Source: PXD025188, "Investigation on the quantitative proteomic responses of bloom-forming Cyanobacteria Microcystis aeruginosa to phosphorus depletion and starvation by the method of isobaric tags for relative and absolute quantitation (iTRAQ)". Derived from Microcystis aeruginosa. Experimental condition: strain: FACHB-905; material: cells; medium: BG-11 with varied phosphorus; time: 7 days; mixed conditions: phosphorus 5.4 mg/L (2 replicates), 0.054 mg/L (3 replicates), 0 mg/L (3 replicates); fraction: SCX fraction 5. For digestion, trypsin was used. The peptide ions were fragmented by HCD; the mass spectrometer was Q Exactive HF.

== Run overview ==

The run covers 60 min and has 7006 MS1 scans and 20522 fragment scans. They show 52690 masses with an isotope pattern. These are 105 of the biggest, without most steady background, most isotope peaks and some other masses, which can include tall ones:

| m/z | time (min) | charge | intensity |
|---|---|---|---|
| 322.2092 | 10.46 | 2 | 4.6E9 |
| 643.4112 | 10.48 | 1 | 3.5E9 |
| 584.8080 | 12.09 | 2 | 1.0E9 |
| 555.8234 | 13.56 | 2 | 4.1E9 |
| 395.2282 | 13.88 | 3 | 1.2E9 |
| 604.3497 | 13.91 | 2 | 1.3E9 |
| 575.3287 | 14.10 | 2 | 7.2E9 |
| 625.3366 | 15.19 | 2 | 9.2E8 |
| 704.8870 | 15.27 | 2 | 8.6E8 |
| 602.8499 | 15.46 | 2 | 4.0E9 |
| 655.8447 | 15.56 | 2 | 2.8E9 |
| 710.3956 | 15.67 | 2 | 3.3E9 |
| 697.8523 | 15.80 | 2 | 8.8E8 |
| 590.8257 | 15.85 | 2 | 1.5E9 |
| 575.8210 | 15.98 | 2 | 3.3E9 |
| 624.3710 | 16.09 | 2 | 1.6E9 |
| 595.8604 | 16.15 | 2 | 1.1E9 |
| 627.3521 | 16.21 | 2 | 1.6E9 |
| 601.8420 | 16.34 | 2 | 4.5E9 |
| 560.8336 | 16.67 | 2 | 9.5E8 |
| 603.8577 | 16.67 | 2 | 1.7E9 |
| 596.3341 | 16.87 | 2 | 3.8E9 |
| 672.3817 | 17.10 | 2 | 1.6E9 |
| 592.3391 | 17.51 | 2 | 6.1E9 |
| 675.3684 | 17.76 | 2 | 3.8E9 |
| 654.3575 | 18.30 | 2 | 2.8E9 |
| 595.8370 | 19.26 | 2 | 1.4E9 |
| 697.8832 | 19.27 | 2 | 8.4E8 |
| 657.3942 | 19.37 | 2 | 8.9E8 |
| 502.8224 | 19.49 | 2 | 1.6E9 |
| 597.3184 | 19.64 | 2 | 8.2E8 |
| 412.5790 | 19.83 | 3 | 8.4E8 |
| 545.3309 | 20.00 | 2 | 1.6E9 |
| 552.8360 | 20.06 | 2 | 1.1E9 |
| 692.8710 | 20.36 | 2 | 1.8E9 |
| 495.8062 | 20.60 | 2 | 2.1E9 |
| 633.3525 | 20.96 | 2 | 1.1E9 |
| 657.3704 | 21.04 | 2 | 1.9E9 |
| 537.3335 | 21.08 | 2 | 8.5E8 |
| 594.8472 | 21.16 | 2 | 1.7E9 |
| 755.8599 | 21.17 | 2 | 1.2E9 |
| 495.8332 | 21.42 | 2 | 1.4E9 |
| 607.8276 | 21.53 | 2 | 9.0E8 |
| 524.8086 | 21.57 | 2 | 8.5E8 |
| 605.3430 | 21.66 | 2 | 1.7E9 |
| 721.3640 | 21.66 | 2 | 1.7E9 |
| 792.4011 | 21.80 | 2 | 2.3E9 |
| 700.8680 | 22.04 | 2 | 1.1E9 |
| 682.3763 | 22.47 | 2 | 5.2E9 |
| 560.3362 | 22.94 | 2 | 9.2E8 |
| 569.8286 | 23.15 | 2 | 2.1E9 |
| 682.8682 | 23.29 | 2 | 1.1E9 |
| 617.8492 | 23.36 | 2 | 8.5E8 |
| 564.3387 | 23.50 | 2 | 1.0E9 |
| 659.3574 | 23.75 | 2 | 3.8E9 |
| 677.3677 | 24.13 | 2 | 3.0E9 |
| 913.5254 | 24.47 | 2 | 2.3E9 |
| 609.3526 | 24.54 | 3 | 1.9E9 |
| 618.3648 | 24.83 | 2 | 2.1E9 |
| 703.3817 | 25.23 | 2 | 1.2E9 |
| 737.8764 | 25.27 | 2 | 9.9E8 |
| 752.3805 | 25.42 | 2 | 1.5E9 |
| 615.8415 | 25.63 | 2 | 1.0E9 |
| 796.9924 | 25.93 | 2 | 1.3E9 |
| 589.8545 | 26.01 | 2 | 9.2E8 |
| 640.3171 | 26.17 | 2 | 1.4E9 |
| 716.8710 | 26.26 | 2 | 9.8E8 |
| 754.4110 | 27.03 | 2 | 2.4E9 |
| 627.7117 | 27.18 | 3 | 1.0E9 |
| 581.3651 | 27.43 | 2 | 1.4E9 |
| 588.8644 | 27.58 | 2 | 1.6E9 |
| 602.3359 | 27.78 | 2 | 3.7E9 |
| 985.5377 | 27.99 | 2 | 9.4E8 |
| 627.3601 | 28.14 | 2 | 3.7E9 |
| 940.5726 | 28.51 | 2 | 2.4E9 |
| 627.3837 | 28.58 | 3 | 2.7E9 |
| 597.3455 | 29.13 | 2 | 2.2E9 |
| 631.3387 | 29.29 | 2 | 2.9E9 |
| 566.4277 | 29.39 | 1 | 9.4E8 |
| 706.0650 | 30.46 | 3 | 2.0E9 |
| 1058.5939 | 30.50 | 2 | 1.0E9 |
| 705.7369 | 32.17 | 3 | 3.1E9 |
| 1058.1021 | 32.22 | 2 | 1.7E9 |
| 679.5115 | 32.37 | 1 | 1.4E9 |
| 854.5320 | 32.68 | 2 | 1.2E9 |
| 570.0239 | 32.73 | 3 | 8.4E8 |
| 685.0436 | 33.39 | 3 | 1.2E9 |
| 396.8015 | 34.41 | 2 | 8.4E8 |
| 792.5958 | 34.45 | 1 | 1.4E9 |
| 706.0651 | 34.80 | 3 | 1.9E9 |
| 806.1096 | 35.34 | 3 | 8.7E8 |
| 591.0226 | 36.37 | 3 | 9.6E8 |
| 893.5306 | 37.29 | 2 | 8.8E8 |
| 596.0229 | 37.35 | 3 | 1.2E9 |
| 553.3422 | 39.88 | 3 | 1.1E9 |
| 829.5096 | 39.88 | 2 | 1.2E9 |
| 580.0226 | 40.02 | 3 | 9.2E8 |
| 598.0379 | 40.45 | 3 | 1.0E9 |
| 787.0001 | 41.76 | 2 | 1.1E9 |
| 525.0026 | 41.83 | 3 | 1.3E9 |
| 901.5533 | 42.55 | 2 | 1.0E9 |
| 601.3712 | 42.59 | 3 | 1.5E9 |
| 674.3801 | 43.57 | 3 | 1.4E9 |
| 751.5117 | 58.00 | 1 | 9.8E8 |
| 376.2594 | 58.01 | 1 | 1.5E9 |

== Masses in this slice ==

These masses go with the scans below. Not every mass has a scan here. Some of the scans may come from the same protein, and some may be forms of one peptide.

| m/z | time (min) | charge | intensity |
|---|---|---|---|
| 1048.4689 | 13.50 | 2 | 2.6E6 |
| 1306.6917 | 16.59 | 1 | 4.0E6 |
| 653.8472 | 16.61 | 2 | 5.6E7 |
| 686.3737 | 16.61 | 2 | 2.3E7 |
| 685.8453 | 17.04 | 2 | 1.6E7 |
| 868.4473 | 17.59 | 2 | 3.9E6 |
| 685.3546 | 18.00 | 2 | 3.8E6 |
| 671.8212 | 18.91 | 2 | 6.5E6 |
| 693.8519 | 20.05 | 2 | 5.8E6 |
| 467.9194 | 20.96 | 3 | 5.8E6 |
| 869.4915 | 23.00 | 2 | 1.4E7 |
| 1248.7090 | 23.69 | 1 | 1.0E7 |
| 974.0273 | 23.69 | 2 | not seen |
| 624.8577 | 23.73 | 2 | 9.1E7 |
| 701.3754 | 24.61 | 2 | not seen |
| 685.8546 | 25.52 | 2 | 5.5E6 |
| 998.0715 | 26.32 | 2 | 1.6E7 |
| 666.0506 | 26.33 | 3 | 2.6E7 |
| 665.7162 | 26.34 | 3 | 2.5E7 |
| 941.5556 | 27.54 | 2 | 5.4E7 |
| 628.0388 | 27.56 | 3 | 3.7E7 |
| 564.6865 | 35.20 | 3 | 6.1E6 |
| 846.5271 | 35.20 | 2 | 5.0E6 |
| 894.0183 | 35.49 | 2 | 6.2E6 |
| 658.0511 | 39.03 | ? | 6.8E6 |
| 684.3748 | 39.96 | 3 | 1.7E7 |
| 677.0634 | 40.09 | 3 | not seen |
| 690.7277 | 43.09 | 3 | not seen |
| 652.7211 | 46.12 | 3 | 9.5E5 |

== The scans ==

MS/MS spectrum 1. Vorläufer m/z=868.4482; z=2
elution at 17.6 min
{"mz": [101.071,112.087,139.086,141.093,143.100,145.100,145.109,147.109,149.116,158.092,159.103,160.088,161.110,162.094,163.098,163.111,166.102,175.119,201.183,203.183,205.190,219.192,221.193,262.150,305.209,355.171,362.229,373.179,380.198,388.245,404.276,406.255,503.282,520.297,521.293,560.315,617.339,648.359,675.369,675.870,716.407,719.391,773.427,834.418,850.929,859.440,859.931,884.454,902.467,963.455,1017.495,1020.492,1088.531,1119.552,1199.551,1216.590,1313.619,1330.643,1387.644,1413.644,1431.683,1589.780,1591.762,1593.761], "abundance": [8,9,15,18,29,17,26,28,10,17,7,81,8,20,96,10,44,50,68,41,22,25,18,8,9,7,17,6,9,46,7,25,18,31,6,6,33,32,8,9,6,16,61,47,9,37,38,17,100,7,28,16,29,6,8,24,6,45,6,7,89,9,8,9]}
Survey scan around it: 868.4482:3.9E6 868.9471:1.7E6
What it could be:
1. [iTRAQ8plex]-TNQADEGVGGLQSR: 0.99
From: Cell division protein FtsZ (ftsZ, B0JIG6)
Annotated peaks: {"y1": 175.119, "y2": 262.150, "y5": 560.315, "y6": 617.339, "y7": 716.407, "y8": 773.427, "y9": 902.467, "y10": 1017.495, "y11": 1088.531, "y12": 1216.590, "y13": 1330.643, "b1": 406.255, "b2": 520.297, "b3": 648.359, "b4": 719.391, "b5": 834.418, "b6": 963.455, "b7": 1020.492, "b8": 1119.552, "y1-17": 158.092, "y3-17": 373.179, "y9-18": 884.454, "y12-17": 1199.551, "y13-17": 1313.619, "b2-17": 503.282, "precursor-18^2": 859.440, "precursor-17^2": 859.931, "imm(Q)": 101.071, "imm(R-17)": 112.087}

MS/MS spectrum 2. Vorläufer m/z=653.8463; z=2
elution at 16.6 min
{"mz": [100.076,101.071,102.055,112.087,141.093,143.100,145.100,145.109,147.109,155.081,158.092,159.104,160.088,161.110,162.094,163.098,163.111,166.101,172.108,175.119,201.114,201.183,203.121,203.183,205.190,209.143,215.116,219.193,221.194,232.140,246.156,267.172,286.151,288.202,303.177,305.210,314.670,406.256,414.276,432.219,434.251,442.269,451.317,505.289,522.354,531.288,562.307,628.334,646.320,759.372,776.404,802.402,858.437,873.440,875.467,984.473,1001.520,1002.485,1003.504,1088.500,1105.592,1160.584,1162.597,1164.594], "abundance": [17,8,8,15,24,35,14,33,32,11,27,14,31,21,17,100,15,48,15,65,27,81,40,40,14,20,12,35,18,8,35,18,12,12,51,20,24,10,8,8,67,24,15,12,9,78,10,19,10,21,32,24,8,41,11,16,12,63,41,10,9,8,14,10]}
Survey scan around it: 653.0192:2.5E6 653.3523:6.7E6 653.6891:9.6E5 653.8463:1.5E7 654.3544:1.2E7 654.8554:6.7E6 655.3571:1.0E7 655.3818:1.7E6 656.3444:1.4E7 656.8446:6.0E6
What it could be:
1. [iTRAQ8plex]-EAGVDVEAGR: 0.99
From: Phosphoribosylformylglycinamidine cyclo-ligase (purM, B0JTF5)
Annotated peaks: {"y1": 175.119, "y2": 232.140, "y3": 303.177, "y4": 432.219, "y5": 531.288, "y6": 646.320, "y8": 802.402, "y9": 873.440, "b1": 434.251, "b2": 505.289, "b3": 562.307, "b5": 776.404, "b6": 875.467, "y1-17": 158.092, "y2-17": 215.116, "y3-17": 286.151, "a1": 406.256, "imm(E)": 102.055, "imm(R-17)": 112.087, "cleaved tag": 305.210}

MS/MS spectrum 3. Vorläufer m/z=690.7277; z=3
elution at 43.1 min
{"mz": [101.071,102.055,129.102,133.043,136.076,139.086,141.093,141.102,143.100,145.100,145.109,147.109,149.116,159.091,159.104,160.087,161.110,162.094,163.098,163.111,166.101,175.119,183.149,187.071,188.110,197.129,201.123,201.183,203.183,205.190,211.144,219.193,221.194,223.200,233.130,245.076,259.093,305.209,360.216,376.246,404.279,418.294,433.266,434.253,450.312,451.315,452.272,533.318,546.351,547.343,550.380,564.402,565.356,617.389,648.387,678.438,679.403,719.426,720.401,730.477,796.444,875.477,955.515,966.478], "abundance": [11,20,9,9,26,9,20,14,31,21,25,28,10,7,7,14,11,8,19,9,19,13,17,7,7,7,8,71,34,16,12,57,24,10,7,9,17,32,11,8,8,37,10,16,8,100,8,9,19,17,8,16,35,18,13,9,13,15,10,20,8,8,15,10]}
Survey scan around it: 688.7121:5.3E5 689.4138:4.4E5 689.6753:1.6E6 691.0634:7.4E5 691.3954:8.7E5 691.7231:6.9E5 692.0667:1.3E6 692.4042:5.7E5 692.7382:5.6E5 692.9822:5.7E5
What it could be:
1. [iTRAQ8plex]-ETLASC[Carbamidomethyl]VVDLINK[iTRAQ8plex]: 0.99
From: Protein kinase domain-containing protein (MAE_18770, B0JWL9)
Annotated peaks: {"y1": 451.315, "y2": 565.356, "y3": 678.438, "b1": 434.253, "b3": 648.387, "b4": 719.426, "b6": 966.478, "y2-18": 547.343, "imm(E)": 102.055, "imm(C(cam))": 133.043, "cleaved tag": 305.209}

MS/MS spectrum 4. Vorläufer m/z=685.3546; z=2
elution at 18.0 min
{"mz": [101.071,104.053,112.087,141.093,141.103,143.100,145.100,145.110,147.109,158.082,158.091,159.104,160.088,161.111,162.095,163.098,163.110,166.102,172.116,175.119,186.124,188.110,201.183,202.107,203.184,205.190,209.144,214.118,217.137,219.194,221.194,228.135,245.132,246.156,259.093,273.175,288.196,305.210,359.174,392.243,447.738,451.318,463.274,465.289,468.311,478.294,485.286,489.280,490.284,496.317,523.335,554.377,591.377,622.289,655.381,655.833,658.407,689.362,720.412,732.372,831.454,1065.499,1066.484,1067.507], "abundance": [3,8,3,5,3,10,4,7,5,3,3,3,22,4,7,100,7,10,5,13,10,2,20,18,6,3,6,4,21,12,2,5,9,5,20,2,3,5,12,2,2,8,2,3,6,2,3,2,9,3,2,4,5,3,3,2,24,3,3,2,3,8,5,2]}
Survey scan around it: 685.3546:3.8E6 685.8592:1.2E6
What it could be:
1. [iTRAQ8plex]-STMQELNSR: 0.90
From: Keratin, type I cytoskeletal 9 (KRT9, P35527, Homo sapiens) (or a close relative), a common contaminant
Annotated peaks: {"y1": 175.119, "y4": 489.280, "b1": 392.243, "y1-17": 158.091, "y3-17": 359.174, "a2": 465.289, "imm(Q)": 101.071, "imm(M)": 104.053, "imm(R-17)": 112.087}

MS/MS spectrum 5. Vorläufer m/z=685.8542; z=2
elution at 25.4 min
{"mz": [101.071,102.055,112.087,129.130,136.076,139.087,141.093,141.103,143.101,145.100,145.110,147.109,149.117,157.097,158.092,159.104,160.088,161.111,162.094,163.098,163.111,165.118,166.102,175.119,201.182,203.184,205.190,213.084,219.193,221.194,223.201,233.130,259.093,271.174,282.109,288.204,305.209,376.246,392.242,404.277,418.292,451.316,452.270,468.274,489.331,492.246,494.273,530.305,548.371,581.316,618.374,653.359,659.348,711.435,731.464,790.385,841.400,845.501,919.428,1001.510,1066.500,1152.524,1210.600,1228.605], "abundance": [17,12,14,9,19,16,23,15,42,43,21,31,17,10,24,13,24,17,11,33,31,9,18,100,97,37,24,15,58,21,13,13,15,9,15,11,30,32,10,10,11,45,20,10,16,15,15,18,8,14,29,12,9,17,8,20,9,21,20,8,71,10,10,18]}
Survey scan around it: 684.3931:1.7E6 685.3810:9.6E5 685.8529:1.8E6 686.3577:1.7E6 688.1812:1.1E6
What it could be:
1. [iTRAQ8plex]-FEMEQNLR: 0.99
From: Keratin, type I cytoskeletal 9 (KRT9, P35527, Homo sapiens) (or a close relative), a common contaminant
Annotated peaks: {"y1": 175.119, "y2": 288.204, "y4": 530.305, "y5": 659.348, "y6": 790.385, "y7": 919.428, "b2": 581.316, "b4": 841.400, "y1-17": 158.092, "y2-17": 271.174, "imm(Q)": 101.071, "imm(E)": 102.055, "imm(R-17)": 112.087}

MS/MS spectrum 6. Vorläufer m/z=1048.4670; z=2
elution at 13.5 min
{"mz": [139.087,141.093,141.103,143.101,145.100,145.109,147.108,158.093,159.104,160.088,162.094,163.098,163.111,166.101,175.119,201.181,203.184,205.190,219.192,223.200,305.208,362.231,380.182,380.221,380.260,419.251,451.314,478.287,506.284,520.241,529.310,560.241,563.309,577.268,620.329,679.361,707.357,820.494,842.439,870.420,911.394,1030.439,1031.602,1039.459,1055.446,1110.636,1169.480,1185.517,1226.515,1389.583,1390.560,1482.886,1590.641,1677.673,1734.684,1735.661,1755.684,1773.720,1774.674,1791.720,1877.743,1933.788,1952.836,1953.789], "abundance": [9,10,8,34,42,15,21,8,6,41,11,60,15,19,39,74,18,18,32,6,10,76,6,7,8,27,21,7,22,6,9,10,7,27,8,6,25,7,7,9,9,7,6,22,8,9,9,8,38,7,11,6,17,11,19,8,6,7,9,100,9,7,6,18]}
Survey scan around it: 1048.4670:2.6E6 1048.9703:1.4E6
What it could be:
1. [iTRAQ8plex]-GGSGGSYGGGGSGGGYGGGSGSR: 0.99
From: Keratin, type I cytoskeletal 9 (KRT9, P35527, Homo sapiens) (or a close relative), a common contaminant
Annotated peaks: {"y1": 175.119, "y6": 520.241, "y7": 577.268, "y11": 911.394, "y13": 1055.446, "y15": 1169.480, "y16": 1226.515, "y17": 1389.583, "y20": 1590.641, "y21": 1677.673, "y22": 1734.684, "b1": 362.231, "b2": 419.251, "b3": 506.284, "b4": 563.309, "b5": 620.329, "b6": 707.357, "b7": 870.420, "b12": 1185.517, "y1-17": 158.093, "y7-17": 560.241, "a3": 478.287, "a6": 679.361, "precursor-18^2": 1039.459, "cleaved tag": 305.208}

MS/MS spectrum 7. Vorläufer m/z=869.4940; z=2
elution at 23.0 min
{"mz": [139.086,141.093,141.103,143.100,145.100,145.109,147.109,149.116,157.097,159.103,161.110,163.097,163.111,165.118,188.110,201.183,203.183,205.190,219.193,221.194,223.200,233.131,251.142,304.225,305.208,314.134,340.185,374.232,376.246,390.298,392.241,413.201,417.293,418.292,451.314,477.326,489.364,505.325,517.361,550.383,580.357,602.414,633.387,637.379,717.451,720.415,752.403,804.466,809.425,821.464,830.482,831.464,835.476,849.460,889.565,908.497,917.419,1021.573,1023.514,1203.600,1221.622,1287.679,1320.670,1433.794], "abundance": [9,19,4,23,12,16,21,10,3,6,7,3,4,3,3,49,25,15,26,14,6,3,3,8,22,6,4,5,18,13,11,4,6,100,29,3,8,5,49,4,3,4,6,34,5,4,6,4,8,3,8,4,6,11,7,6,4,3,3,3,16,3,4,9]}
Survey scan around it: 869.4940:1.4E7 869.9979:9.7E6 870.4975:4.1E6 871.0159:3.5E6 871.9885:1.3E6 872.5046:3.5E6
What it could be:
1. [iTRAQ8plex]-LVPTDVGN[Deamidated]GEK[iTRAQ8plex]: 0.99
From: 16.6 kDa small heat shock protein (hspA, B0JUE5)
Annotated peaks: {"y1": 451.314, "y2": 580.357, "y3": 637.379, "y4": 752.403, "y5": 809.425, "y6": 908.497, "y7": 1023.514, "y9": 1221.622, "y10": 1320.670, "b1": 418.292, "b2": 517.361, "b5": 830.482, "b10": 1287.679, "y9-18": 1203.600, "a1": 390.298, "a2": 489.364, "internal PTD": 314.134, "internal VPTD": 413.201, "cleaved tag": 305.208}

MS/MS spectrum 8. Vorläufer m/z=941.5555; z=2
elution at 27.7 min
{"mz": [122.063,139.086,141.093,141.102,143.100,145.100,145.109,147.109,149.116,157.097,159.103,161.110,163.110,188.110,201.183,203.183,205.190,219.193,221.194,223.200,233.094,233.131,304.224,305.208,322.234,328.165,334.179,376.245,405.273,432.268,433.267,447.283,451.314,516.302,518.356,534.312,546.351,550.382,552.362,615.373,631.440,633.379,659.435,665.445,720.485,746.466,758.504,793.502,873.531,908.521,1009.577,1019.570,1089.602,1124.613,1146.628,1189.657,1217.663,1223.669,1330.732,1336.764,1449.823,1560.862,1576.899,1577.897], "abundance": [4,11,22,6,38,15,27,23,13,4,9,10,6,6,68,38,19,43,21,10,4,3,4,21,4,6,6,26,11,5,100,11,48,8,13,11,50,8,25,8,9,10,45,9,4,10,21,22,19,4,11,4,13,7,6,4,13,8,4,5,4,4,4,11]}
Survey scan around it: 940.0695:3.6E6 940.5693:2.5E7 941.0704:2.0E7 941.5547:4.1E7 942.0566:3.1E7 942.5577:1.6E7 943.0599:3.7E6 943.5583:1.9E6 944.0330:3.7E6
What it could be:
1. [iTRAQ8plex]-QLLVDTDGAITK[iTRAQ8plex]: 0.99
From: thioredoxin-dependent peroxiredoxin (MAE_60930, B0JK61)
Annotated peaks: {"y1": 451.314, "y2": 552.362, "y3": 665.445, "y5": 793.502, "y6": 908.521, "y7": 1009.577, "y8": 1124.613, "y9": 1223.669, "y10": 1336.764, "y11": 1449.823, "b1": 433.267, "b2": 546.351, "b3": 659.435, "b4": 758.504, "b5": 873.531, "b7": 1089.602, "b8": 1146.628, "b9": 1217.663, "b10": 1330.732, "a1": 405.273, "a2": 518.356, "a3": 631.440, "a9": 1189.657, "cleaved tag": 305.208}

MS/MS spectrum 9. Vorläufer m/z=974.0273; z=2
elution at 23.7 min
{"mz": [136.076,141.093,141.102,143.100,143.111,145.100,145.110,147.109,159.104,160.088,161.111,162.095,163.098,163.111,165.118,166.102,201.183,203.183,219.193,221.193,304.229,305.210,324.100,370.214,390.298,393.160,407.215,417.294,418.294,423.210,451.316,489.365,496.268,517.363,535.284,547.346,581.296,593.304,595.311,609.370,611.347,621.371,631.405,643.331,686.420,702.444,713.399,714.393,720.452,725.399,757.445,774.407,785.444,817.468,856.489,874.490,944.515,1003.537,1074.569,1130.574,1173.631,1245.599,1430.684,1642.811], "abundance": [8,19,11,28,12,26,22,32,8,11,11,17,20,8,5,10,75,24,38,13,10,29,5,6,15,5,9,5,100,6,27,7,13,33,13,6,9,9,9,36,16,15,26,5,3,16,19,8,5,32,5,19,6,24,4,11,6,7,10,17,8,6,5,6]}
What it could be:
1. [iTRAQ8plex]-LVNAN[Deamidated]GEAVYC[Carbamidomethyl]K[iTRAQ8plex]: 0.99
From: Catalase (CAT, P00432, Bos taurus), a common contaminant
Annotated peaks: {"y1": 451.316, "y2": 611.347, "y3": 774.407, "y5": 944.515, "y7": 1130.574, "y8": 1245.599, "y10": 1430.684, "b1": 418.294, "b2": 517.363, "b3": 631.405, "b4": 702.444, "b5": 817.468, "b6": 874.490, "b7": 1003.537, "b8": 1074.569, "b9": 1173.631, "a1": 390.298, "a2": 489.365, "imm(Y)": 136.076, "cleaved tag": 305.210}

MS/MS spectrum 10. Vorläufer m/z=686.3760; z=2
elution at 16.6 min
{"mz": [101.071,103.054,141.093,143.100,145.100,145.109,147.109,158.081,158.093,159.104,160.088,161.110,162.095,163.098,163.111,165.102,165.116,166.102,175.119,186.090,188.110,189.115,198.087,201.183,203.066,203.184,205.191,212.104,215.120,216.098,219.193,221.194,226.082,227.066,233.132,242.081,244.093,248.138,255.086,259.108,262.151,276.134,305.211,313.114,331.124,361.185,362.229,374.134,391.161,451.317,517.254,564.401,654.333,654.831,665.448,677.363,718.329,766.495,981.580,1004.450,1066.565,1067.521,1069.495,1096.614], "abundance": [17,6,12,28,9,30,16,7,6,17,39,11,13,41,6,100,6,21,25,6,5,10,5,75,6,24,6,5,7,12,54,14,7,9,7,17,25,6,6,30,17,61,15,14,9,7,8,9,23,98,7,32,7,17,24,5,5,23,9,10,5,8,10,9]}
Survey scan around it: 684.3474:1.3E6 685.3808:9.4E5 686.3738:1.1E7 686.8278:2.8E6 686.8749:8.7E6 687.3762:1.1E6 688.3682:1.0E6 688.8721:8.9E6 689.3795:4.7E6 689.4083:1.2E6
What it could be:
1. FQDSQTTIK[iTRAQ8plex]: 0.99
From: Lipoprotein (MAE_45790, B0JUF3)
Annotated peaks: {"y1": 451.317, "y2": 564.401, "y3": 665.448, "y4": 766.495, "y6": 981.580, "y7": 1096.614, "b2": 276.134, "b3": 391.161, "b2-17": 259.108, "b3-17": 374.134, "a2": 248.138, "precursor-18^2": 677.363, "internal QDS-18": 313.114, "internal QDS": 331.124, "imm(Q)": 101.071, "cleaved tag": 305.211}

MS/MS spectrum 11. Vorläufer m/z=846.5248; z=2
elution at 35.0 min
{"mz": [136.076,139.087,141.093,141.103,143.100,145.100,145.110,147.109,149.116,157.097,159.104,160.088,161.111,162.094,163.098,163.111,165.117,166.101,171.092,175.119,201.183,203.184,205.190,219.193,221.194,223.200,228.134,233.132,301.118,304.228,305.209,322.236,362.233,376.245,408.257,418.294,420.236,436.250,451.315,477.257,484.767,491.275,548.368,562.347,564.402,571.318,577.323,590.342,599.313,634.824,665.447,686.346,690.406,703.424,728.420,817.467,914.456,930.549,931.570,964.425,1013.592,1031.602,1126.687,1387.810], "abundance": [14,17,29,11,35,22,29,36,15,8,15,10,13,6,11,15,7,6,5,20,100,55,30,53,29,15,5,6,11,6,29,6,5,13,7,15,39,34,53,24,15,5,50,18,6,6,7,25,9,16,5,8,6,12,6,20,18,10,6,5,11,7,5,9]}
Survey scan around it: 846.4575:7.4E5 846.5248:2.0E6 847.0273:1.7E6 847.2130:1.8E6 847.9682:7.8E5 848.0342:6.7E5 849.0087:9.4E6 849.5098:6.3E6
What it could be:
1. [iTRAQ8plex]-DGILNLTLPK[iTRAQ8plex]: 0.99
From: 16.6 kDa small heat shock protein (hspA, B0JUE5)
Annotated peaks: {"y1": 451.315, "y2": 548.368, "b1": 420.236, "b2": 477.257, "b3": 590.342, "b4": 703.424, "b5": 817.467, "b6": 930.549, "b7": 1031.602, "b7-18": 1013.592, "a3": 562.347, "cleaved tag": 305.209}

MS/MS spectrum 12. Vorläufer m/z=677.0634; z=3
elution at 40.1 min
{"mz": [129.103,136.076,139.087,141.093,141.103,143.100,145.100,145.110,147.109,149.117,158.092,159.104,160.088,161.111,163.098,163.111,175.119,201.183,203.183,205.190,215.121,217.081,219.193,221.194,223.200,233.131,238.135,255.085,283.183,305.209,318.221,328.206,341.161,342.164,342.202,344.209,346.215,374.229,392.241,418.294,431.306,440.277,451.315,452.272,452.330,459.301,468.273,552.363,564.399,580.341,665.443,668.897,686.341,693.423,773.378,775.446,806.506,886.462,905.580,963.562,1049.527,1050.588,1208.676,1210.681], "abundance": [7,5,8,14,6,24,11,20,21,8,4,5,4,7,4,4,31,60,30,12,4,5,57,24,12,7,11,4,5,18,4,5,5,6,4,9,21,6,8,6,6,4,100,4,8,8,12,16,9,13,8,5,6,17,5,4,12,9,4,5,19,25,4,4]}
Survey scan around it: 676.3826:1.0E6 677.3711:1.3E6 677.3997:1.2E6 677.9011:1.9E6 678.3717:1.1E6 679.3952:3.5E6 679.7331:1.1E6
Compared with scan 8, the neutral mass is about 147.07 Da heavier. Shared peaks include that scan's y1, y2 and y3. Moved by the same mass: scan 8's b1 to 580.341 (b2 here), b2 to 693.423 (b3 here), b3 to 806.506 (b4 here), b4 to 905.580 (b5 here).
What it could be:
1. [iTRAQ8plex]-FQLLVDTDGAITK[iTRAQ8plex]: 0.99
From: thioredoxin-dependent peroxiredoxin (MAE_60930, B0JK61)
Annotated peaks: {"y1": 451.315, "y2": 552.363, "y3": 665.443, "y10^2": 668.897, "b2": 580.341, "b3": 693.423, "b4": 806.506, "b5": 905.580}

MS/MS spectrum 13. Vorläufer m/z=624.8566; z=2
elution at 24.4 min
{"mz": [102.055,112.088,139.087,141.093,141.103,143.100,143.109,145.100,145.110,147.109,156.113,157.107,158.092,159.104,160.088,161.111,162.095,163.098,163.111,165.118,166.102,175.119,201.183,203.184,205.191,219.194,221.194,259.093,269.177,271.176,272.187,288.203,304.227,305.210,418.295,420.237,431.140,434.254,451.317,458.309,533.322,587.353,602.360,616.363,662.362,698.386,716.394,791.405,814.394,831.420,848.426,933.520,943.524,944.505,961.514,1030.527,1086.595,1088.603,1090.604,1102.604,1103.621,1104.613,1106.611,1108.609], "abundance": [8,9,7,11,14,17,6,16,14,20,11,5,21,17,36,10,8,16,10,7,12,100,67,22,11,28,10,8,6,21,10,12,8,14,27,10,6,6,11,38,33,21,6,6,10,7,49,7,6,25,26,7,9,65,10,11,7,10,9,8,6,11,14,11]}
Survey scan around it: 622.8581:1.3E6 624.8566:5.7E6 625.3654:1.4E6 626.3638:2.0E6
What it could be:
1. [iTRAQ8plex]-LDEEGIIR: 0.99
From: Small ribosomal subunit protein bS16 (rpsP, B3DFB2)
Annotated peaks: {"y1": 175.119, "y2": 288.203, "y4": 458.309, "y5": 587.353, "y6": 716.394, "y7": 831.420, "b1": 418.295, "b2": 533.322, "b3": 662.362, "b4": 791.405, "b5": 848.426, "b6": 961.514, "y1-18": 157.107, "y1-17": 158.092, "y2-17": 271.176, "y6-18": 698.386, "y7-17": 814.394, "a6": 933.520, "internal DEEG": 431.140, "imm(E)": 102.055, "imm(R-17)": 112.088, "cleaved tag": 305.210}

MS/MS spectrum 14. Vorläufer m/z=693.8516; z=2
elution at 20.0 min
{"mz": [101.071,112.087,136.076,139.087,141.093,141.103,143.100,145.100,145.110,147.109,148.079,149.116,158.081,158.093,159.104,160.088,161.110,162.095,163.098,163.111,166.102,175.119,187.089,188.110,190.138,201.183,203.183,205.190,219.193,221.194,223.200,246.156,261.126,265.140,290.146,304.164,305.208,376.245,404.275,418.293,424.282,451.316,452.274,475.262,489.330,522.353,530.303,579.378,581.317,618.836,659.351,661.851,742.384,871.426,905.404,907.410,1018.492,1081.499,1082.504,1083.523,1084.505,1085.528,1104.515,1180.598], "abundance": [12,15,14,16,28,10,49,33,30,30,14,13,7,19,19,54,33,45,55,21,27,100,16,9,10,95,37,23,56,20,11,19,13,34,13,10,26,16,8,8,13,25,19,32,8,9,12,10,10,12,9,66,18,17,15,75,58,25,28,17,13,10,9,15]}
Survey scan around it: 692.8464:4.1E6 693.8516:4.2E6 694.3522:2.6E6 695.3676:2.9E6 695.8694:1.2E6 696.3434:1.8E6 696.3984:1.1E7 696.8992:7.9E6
Compared with scan 5, this peptide measures about 15.99 Da heavier. Shared peaks include that scan's b2, y1, y4 and y5.
What it could be:
1. [iTRAQ8plex]-FEM[Oxidation]EQNLR: 0.90
From: Keratin, type I cytoskeletal 9 (KRT9, P35527, Homo sapiens) (or a close relative), a common contaminant
Annotated peaks: {"y1": 175.119, "y4": 530.303, "y5": 659.351, "b1": 452.274, "b2": 581.317, "y1-17": 158.093, "y6-64": 742.384, "y7-64": 871.426, "b6-18": 1081.499, "a1": 424.282, "precursor-64^2": 661.851, "imm(Q)": 101.071, "imm(R-17)": 112.087, "b6-18 13C": 1082.504}

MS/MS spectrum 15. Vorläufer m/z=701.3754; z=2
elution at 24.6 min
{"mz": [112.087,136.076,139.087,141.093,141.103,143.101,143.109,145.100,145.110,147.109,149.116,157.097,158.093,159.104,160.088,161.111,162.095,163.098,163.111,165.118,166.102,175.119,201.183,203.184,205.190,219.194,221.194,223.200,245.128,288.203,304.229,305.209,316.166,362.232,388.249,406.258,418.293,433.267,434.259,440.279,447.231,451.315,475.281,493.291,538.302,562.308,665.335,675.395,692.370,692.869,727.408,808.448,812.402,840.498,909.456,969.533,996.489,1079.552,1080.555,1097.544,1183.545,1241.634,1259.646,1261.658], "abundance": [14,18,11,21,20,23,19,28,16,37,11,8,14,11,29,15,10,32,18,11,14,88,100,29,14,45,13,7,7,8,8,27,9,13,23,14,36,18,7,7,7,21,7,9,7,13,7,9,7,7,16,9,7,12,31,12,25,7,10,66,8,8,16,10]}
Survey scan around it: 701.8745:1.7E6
What it could be:
1. [iTRAQ8plex]-TSPFAFTGNR: 0.99
From: Glutamate--ammonia ligase (glnN, B0JRH7)
Annotated peaks: {"y1": 175.119, "y4": 447.231, "y6": 665.335, "y7": 812.402, "y8": 909.456, "y9": 996.489, "b1": 406.258, "b2": 493.291, "b5": 808.448, "y1-17": 158.093, "b2-18": 475.281, "precursor-18^2": 692.370, "imm(R-17)": 112.087, "cleaved tag": 305.209, "precursor-18^2 13C": 692.869}

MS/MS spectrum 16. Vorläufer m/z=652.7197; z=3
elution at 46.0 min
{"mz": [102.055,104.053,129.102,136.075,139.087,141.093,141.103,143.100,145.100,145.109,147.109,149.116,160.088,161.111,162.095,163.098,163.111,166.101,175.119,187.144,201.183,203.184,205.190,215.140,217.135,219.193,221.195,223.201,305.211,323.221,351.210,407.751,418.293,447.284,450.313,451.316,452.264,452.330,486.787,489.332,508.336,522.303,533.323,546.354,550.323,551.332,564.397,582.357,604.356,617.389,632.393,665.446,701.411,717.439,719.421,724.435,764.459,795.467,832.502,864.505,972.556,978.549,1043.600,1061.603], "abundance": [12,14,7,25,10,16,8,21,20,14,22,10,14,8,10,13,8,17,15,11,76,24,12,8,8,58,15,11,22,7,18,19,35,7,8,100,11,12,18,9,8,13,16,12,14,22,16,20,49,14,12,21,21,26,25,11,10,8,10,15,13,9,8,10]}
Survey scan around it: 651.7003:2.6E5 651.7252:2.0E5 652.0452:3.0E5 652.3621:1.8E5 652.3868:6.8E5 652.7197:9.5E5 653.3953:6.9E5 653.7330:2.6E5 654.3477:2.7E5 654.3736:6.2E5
What it could be:
1. [iTRAQ8plex]-LDVSIASAVAAAMK[iTRAQ8plex] at M+1: 0.99
From: Glutamate--ammonia ligase (glnN, B0JRH7)
Annotated peaks: {"y1": 451.316, "y2": 582.357, "y4": 724.435, "y5": 795.467, "b1": 418.293, "b2": 533.323, "b3": 632.393, "b4": 719.421, "b5": 832.502, "b8": 1061.603, "b4-18": 701.411, "b7-18": 972.556, "b8-18": 1043.600, "imm(M)": 104.053, "cleaved tag": 305.211}

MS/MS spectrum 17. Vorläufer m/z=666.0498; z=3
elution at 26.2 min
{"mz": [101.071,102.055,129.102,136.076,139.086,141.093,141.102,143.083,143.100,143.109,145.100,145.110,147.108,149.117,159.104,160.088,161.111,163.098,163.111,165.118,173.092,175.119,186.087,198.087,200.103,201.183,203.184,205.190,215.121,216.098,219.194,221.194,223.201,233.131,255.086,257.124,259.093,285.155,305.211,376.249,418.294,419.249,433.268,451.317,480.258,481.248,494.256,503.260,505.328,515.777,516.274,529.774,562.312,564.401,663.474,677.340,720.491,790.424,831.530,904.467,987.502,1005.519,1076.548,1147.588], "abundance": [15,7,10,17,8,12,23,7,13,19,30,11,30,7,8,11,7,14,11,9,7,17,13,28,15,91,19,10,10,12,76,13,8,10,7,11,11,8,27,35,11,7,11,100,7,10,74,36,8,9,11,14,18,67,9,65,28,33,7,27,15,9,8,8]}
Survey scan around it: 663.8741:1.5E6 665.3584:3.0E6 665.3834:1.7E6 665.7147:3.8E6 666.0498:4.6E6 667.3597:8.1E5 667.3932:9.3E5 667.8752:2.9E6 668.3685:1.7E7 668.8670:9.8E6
What it could be:
1. [iTRAQ8plex]-AGEDLNTAAQGVLK[iTRAQ8plex] at M+1: 0.99
From: Glutamate--ammonia ligase (glnN, B0JRH7)
Annotated peaks: {"y1": 451.317, "y2": 564.401, "y3": 663.474, "y4": 720.491, "b1": 376.249, "b2": 433.268, "b3": 562.312, "b4": 677.340, "b5": 790.424, "b6": 904.467, "b7": 1005.519, "b8": 1076.548, "b9": 1147.588, "y5-17": 831.530, "b7-18": 987.502, "internal AQG": 257.124, "internal QGV": 285.155, "imm(Q)": 101.071, "imm(E)": 102.055, "cleaved tag": 305.211}

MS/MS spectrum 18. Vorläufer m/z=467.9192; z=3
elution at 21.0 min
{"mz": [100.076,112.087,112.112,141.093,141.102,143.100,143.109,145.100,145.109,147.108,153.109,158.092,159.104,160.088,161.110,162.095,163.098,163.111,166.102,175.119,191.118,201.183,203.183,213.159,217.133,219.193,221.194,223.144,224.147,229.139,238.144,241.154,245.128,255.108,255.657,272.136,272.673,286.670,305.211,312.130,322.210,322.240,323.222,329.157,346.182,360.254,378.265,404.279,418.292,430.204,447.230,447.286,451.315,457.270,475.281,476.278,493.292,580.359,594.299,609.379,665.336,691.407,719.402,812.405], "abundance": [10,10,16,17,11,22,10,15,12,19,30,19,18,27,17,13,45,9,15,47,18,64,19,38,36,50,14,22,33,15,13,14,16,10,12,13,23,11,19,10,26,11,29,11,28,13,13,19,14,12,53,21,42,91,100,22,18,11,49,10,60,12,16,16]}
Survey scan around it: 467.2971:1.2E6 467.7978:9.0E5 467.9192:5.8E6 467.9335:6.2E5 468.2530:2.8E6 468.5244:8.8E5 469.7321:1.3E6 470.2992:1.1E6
Same neutral mass as scan 15, in a different charge state, but 4 min earlier. The peaks in common include that scan's b2, y1, y4, y6 and y7.
What it could be:
1. [iTRAQ8plex]-TSPFAFTGNR: 0.99
From: Glutamate--ammonia ligase (glnN, B0JRH7)
Annotated peaks: {"y1": 175.119, "y3": 346.182, "y4": 447.230, "y5": 594.299, "y6": 665.336, "y7": 812.405, "b2": 493.292, "y1-17": 158.092, "y2-17": 272.136, "y3-17": 329.157, "y4-17": 430.204, "b2-18": 475.281, "b4-18": 719.402, "a1": 378.265, "imm(R-17)": 112.087, "cleaved tag": 305.211}

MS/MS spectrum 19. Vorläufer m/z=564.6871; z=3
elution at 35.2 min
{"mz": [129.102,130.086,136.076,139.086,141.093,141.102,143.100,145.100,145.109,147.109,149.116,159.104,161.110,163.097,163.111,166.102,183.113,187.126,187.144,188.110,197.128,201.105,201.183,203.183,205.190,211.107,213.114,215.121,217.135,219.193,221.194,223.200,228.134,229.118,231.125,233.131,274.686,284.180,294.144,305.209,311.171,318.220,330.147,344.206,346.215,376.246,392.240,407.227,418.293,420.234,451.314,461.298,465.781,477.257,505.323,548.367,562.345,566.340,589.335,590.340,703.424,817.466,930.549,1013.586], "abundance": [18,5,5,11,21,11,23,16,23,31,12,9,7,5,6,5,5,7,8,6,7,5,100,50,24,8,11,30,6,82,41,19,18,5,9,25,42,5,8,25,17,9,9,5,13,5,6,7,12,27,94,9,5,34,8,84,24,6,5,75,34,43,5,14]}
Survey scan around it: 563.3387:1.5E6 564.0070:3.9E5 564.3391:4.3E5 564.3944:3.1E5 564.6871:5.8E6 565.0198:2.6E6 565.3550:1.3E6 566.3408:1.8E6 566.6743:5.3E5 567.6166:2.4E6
Same neutral mass as scan 11, at another charge and at about the same time. The peaks in common include scan 11's b1, b2, b3, b4, b5, b6, y1 and y2.
What it could be:
1. [iTRAQ8plex]-DGILNLTLPK[iTRAQ8plex]: 0.99
From: 16.6 kDa small heat shock protein (hspA, B0JUE5)
Annotated peaks: {"y1": 451.314, "y2": 548.367, "y2^2": 274.686, "b1": 420.234, "b2": 477.257, "b3": 590.340, "b4": 703.424, "b5": 817.466, "b6": 930.549, "b7-18": 1013.586, "a1": 392.240, "a3": 562.345, "cleaved tag": 305.209}

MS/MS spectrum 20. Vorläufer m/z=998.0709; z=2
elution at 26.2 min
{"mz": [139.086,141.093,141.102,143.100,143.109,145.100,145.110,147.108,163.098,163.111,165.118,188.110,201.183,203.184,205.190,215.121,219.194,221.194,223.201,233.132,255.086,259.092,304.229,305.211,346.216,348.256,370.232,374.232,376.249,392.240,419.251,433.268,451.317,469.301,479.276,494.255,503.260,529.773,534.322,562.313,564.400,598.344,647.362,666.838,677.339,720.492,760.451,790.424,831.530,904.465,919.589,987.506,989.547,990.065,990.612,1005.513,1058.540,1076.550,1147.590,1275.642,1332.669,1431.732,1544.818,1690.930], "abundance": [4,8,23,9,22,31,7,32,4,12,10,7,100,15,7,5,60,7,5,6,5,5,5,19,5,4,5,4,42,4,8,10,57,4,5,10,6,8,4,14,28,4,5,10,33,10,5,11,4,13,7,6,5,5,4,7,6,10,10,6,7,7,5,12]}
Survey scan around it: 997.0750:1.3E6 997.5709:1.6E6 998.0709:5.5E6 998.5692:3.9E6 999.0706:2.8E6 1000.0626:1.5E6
What it could be:
1. [iTRAQ8plex]-AGEDLNTAAQGVLK[iTRAQ8plex]: 0.99
From: Glutamate--ammonia ligase (glnN, B0JRH7)
Annotated peaks: {"y1": 451.317, "y2": 564.400, "y4": 720.492, "y6": 919.589, "b1": 376.249, "b2": 433.268, "b3": 562.313, "b4": 677.339, "b5": 790.424, "b6": 904.465, "b7": 1005.513, "b8": 1076.550, "b9": 1147.590, "b10": 1275.642, "b11": 1332.669, "b12": 1431.732, "b13": 1544.818, "y5-17": 831.530, "b7-18": 987.506, "b8-18": 1058.540, "a1": 348.256, "a3": 534.322, "precursor-17^2": 989.547, "cleaved tag": 305.211}

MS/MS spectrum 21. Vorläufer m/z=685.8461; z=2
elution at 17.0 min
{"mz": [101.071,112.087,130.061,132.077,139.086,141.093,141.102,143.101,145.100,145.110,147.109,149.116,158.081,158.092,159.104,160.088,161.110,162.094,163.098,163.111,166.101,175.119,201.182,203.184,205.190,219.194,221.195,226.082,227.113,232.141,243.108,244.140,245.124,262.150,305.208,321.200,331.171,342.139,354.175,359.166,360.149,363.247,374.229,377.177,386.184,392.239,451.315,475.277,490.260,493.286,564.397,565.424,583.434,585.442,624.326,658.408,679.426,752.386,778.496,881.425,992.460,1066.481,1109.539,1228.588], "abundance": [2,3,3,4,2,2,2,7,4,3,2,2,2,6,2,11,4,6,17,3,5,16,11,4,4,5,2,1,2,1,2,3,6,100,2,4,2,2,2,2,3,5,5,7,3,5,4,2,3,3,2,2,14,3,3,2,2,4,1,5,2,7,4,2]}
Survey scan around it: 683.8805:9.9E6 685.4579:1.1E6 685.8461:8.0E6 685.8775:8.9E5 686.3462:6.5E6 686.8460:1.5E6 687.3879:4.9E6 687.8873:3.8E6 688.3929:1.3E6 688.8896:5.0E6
Relative to scan 4, this peptide measures about 0.98 Da heavier. Shared peaks include scan 4's b1 and y1. Shifted by that mass: that scan's y4 to 490.260.
What it could be:
1. [iTRAQ8plex]-STMQELN[Deamidated]SR: 0.99
From: Keratin, type I cytoskeletal 9 (KRT9, P35527, Homo sapiens) (or a close relative), a common contaminant
Annotated peaks: {"y1": 175.119, "y2": 262.150, "y3": 377.177, "y4": 490.260, "b1": 392.239, "b2": 493.286, "b3": 624.326, "b4": 752.386, "b5": 881.425, "b7": 1109.539, "y1-17": 158.092, "y2-18": 244.140, "y2-17": 245.124, "y3-18": 359.166, "y3-17": 360.149, "b2-18": 475.277, "imm(Q)": 101.071, "imm(R-17)": 112.087}

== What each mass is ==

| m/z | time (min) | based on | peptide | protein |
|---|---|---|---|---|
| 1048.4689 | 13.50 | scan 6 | [iTRAQ8plex]-GGSGGSYGGGGSGGGYGGGSGSR | KRT9 of Homo sapiens (or a close relative), a contaminant |
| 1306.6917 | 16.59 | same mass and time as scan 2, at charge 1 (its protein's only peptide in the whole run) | [iTRAQ8plex]-EAGVDVEAGR | purM (rests on one peptide) |
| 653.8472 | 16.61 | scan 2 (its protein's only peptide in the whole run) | [iTRAQ8plex]-EAGVDVEAGR | purM (rests on one peptide) |
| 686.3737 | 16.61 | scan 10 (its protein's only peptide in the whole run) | FQDSQTTIK[iTRAQ8plex] | Lipoprotein (B0JUF3) (rests on one peptide) |
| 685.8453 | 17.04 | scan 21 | [iTRAQ8plex]-STMQELN[Deamidated]SR | KRT9 of Homo sapiens (or a close relative), a contaminant |
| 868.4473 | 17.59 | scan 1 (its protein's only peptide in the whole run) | [iTRAQ8plex]-TNQADEGVGGLQSR | ftsZ (rests on one peptide) |
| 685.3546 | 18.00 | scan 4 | [iTRAQ8plex]-STMQELNSR | KRT9 of Homo sapiens (or a close relative), a contaminant |
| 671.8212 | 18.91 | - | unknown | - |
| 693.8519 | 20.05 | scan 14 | [iTRAQ8plex]-FEM[Oxidation]EQNLR | KRT9 of Homo sapiens (or a close relative), a contaminant |
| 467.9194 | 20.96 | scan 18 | [iTRAQ8plex]-TSPFAFTGNR | glnN |
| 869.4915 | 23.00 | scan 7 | [iTRAQ8plex]-LVPTDVGN[Deamidated]GEK[iTRAQ8plex] | hspA |
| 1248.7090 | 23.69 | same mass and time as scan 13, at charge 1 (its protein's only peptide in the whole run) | [iTRAQ8plex]-LDEEGIIR | rpsP (rests on one peptide) |
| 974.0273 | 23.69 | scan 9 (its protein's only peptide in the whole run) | [iTRAQ8plex]-LVNAN[Deamidated]GEAVYC[Carbamidomethyl]K[iTRAQ8plex] | CAT of Bos taurus, a contaminant (rests on one peptide) |
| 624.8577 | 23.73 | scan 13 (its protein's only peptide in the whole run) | [iTRAQ8plex]-LDEEGIIR | rpsP (rests on one peptide) |
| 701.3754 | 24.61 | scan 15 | [iTRAQ8plex]-TSPFAFTGNR | glnN |
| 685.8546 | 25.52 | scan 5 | [iTRAQ8plex]-FEMEQNLR | KRT9 of Homo sapiens (or a close relative), a contaminant |
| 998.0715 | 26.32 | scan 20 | [iTRAQ8plex]-AGEDLNTAAQGVLK[iTRAQ8plex] | glnN |
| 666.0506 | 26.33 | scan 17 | [iTRAQ8plex]-AGEDLNTAAQGVLK[iTRAQ8plex] at M+1 | glnN |
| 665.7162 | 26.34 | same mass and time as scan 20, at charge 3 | [iTRAQ8plex]-AGEDLNTAAQGVLK[iTRAQ8plex] | glnN |
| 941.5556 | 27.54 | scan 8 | [iTRAQ8plex]-QLLVDTDGAITK[iTRAQ8plex] | thioredoxin-dependent peroxiredoxin (B0JK61) |
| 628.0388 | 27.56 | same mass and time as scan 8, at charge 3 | [iTRAQ8plex]-QLLVDTDGAITK[iTRAQ8plex] | thioredoxin-dependent peroxiredoxin (B0JK61) |
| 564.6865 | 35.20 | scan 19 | [iTRAQ8plex]-DGILNLTLPK[iTRAQ8plex] | hspA |
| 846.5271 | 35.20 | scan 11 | [iTRAQ8plex]-DGILNLTLPK[iTRAQ8plex] | hspA |
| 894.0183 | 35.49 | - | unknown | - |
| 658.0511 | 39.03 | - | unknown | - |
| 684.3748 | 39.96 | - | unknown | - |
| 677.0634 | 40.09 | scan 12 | [iTRAQ8plex]-FQLLVDTDGAITK[iTRAQ8plex] | thioredoxin-dependent peroxiredoxin (B0JK61) |
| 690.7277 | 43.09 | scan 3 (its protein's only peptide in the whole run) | [iTRAQ8plex]-ETLASC[Carbamidomethyl]VVDLINK[iTRAQ8plex] | Protein kinase domain-containing protein (B0JWL9) (rests on one peptide) |
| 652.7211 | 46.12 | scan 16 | [iTRAQ8plex]-LDVSIASAVAAAMK[iTRAQ8plex] at M+1 | glnN |

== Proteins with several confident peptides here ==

- Scans 4, 5, 6, 14 and 21: 3 peptides of Keratin, type I cytoskeletal 9 (KRT9, P35527, Homo sapiens), a common contaminant. These scans cover residues 155-163, 243-250 and 491-513 of its 623 residues.
- Scans 7, 11 and 19: 2 peptides of 16.6 kDa small heat shock protein (hspA, B0JUE5). These scans cover residues 26-36 and 125-134 of its 153 residues.
- Scans 8 and 12: 2 peptides of thioredoxin-dependent peroxiredoxin (MAE_60930, B0JK61). These scans cover residues 88-100 of its 144 residues.
- Scans 15, 16, 17, 18 and 20: 3 peptides of Glutamate--ammonia ligase (glnN, B0JRH7). These scans cover residues 63-76, 463-472 and 512-525 of its 723 residues.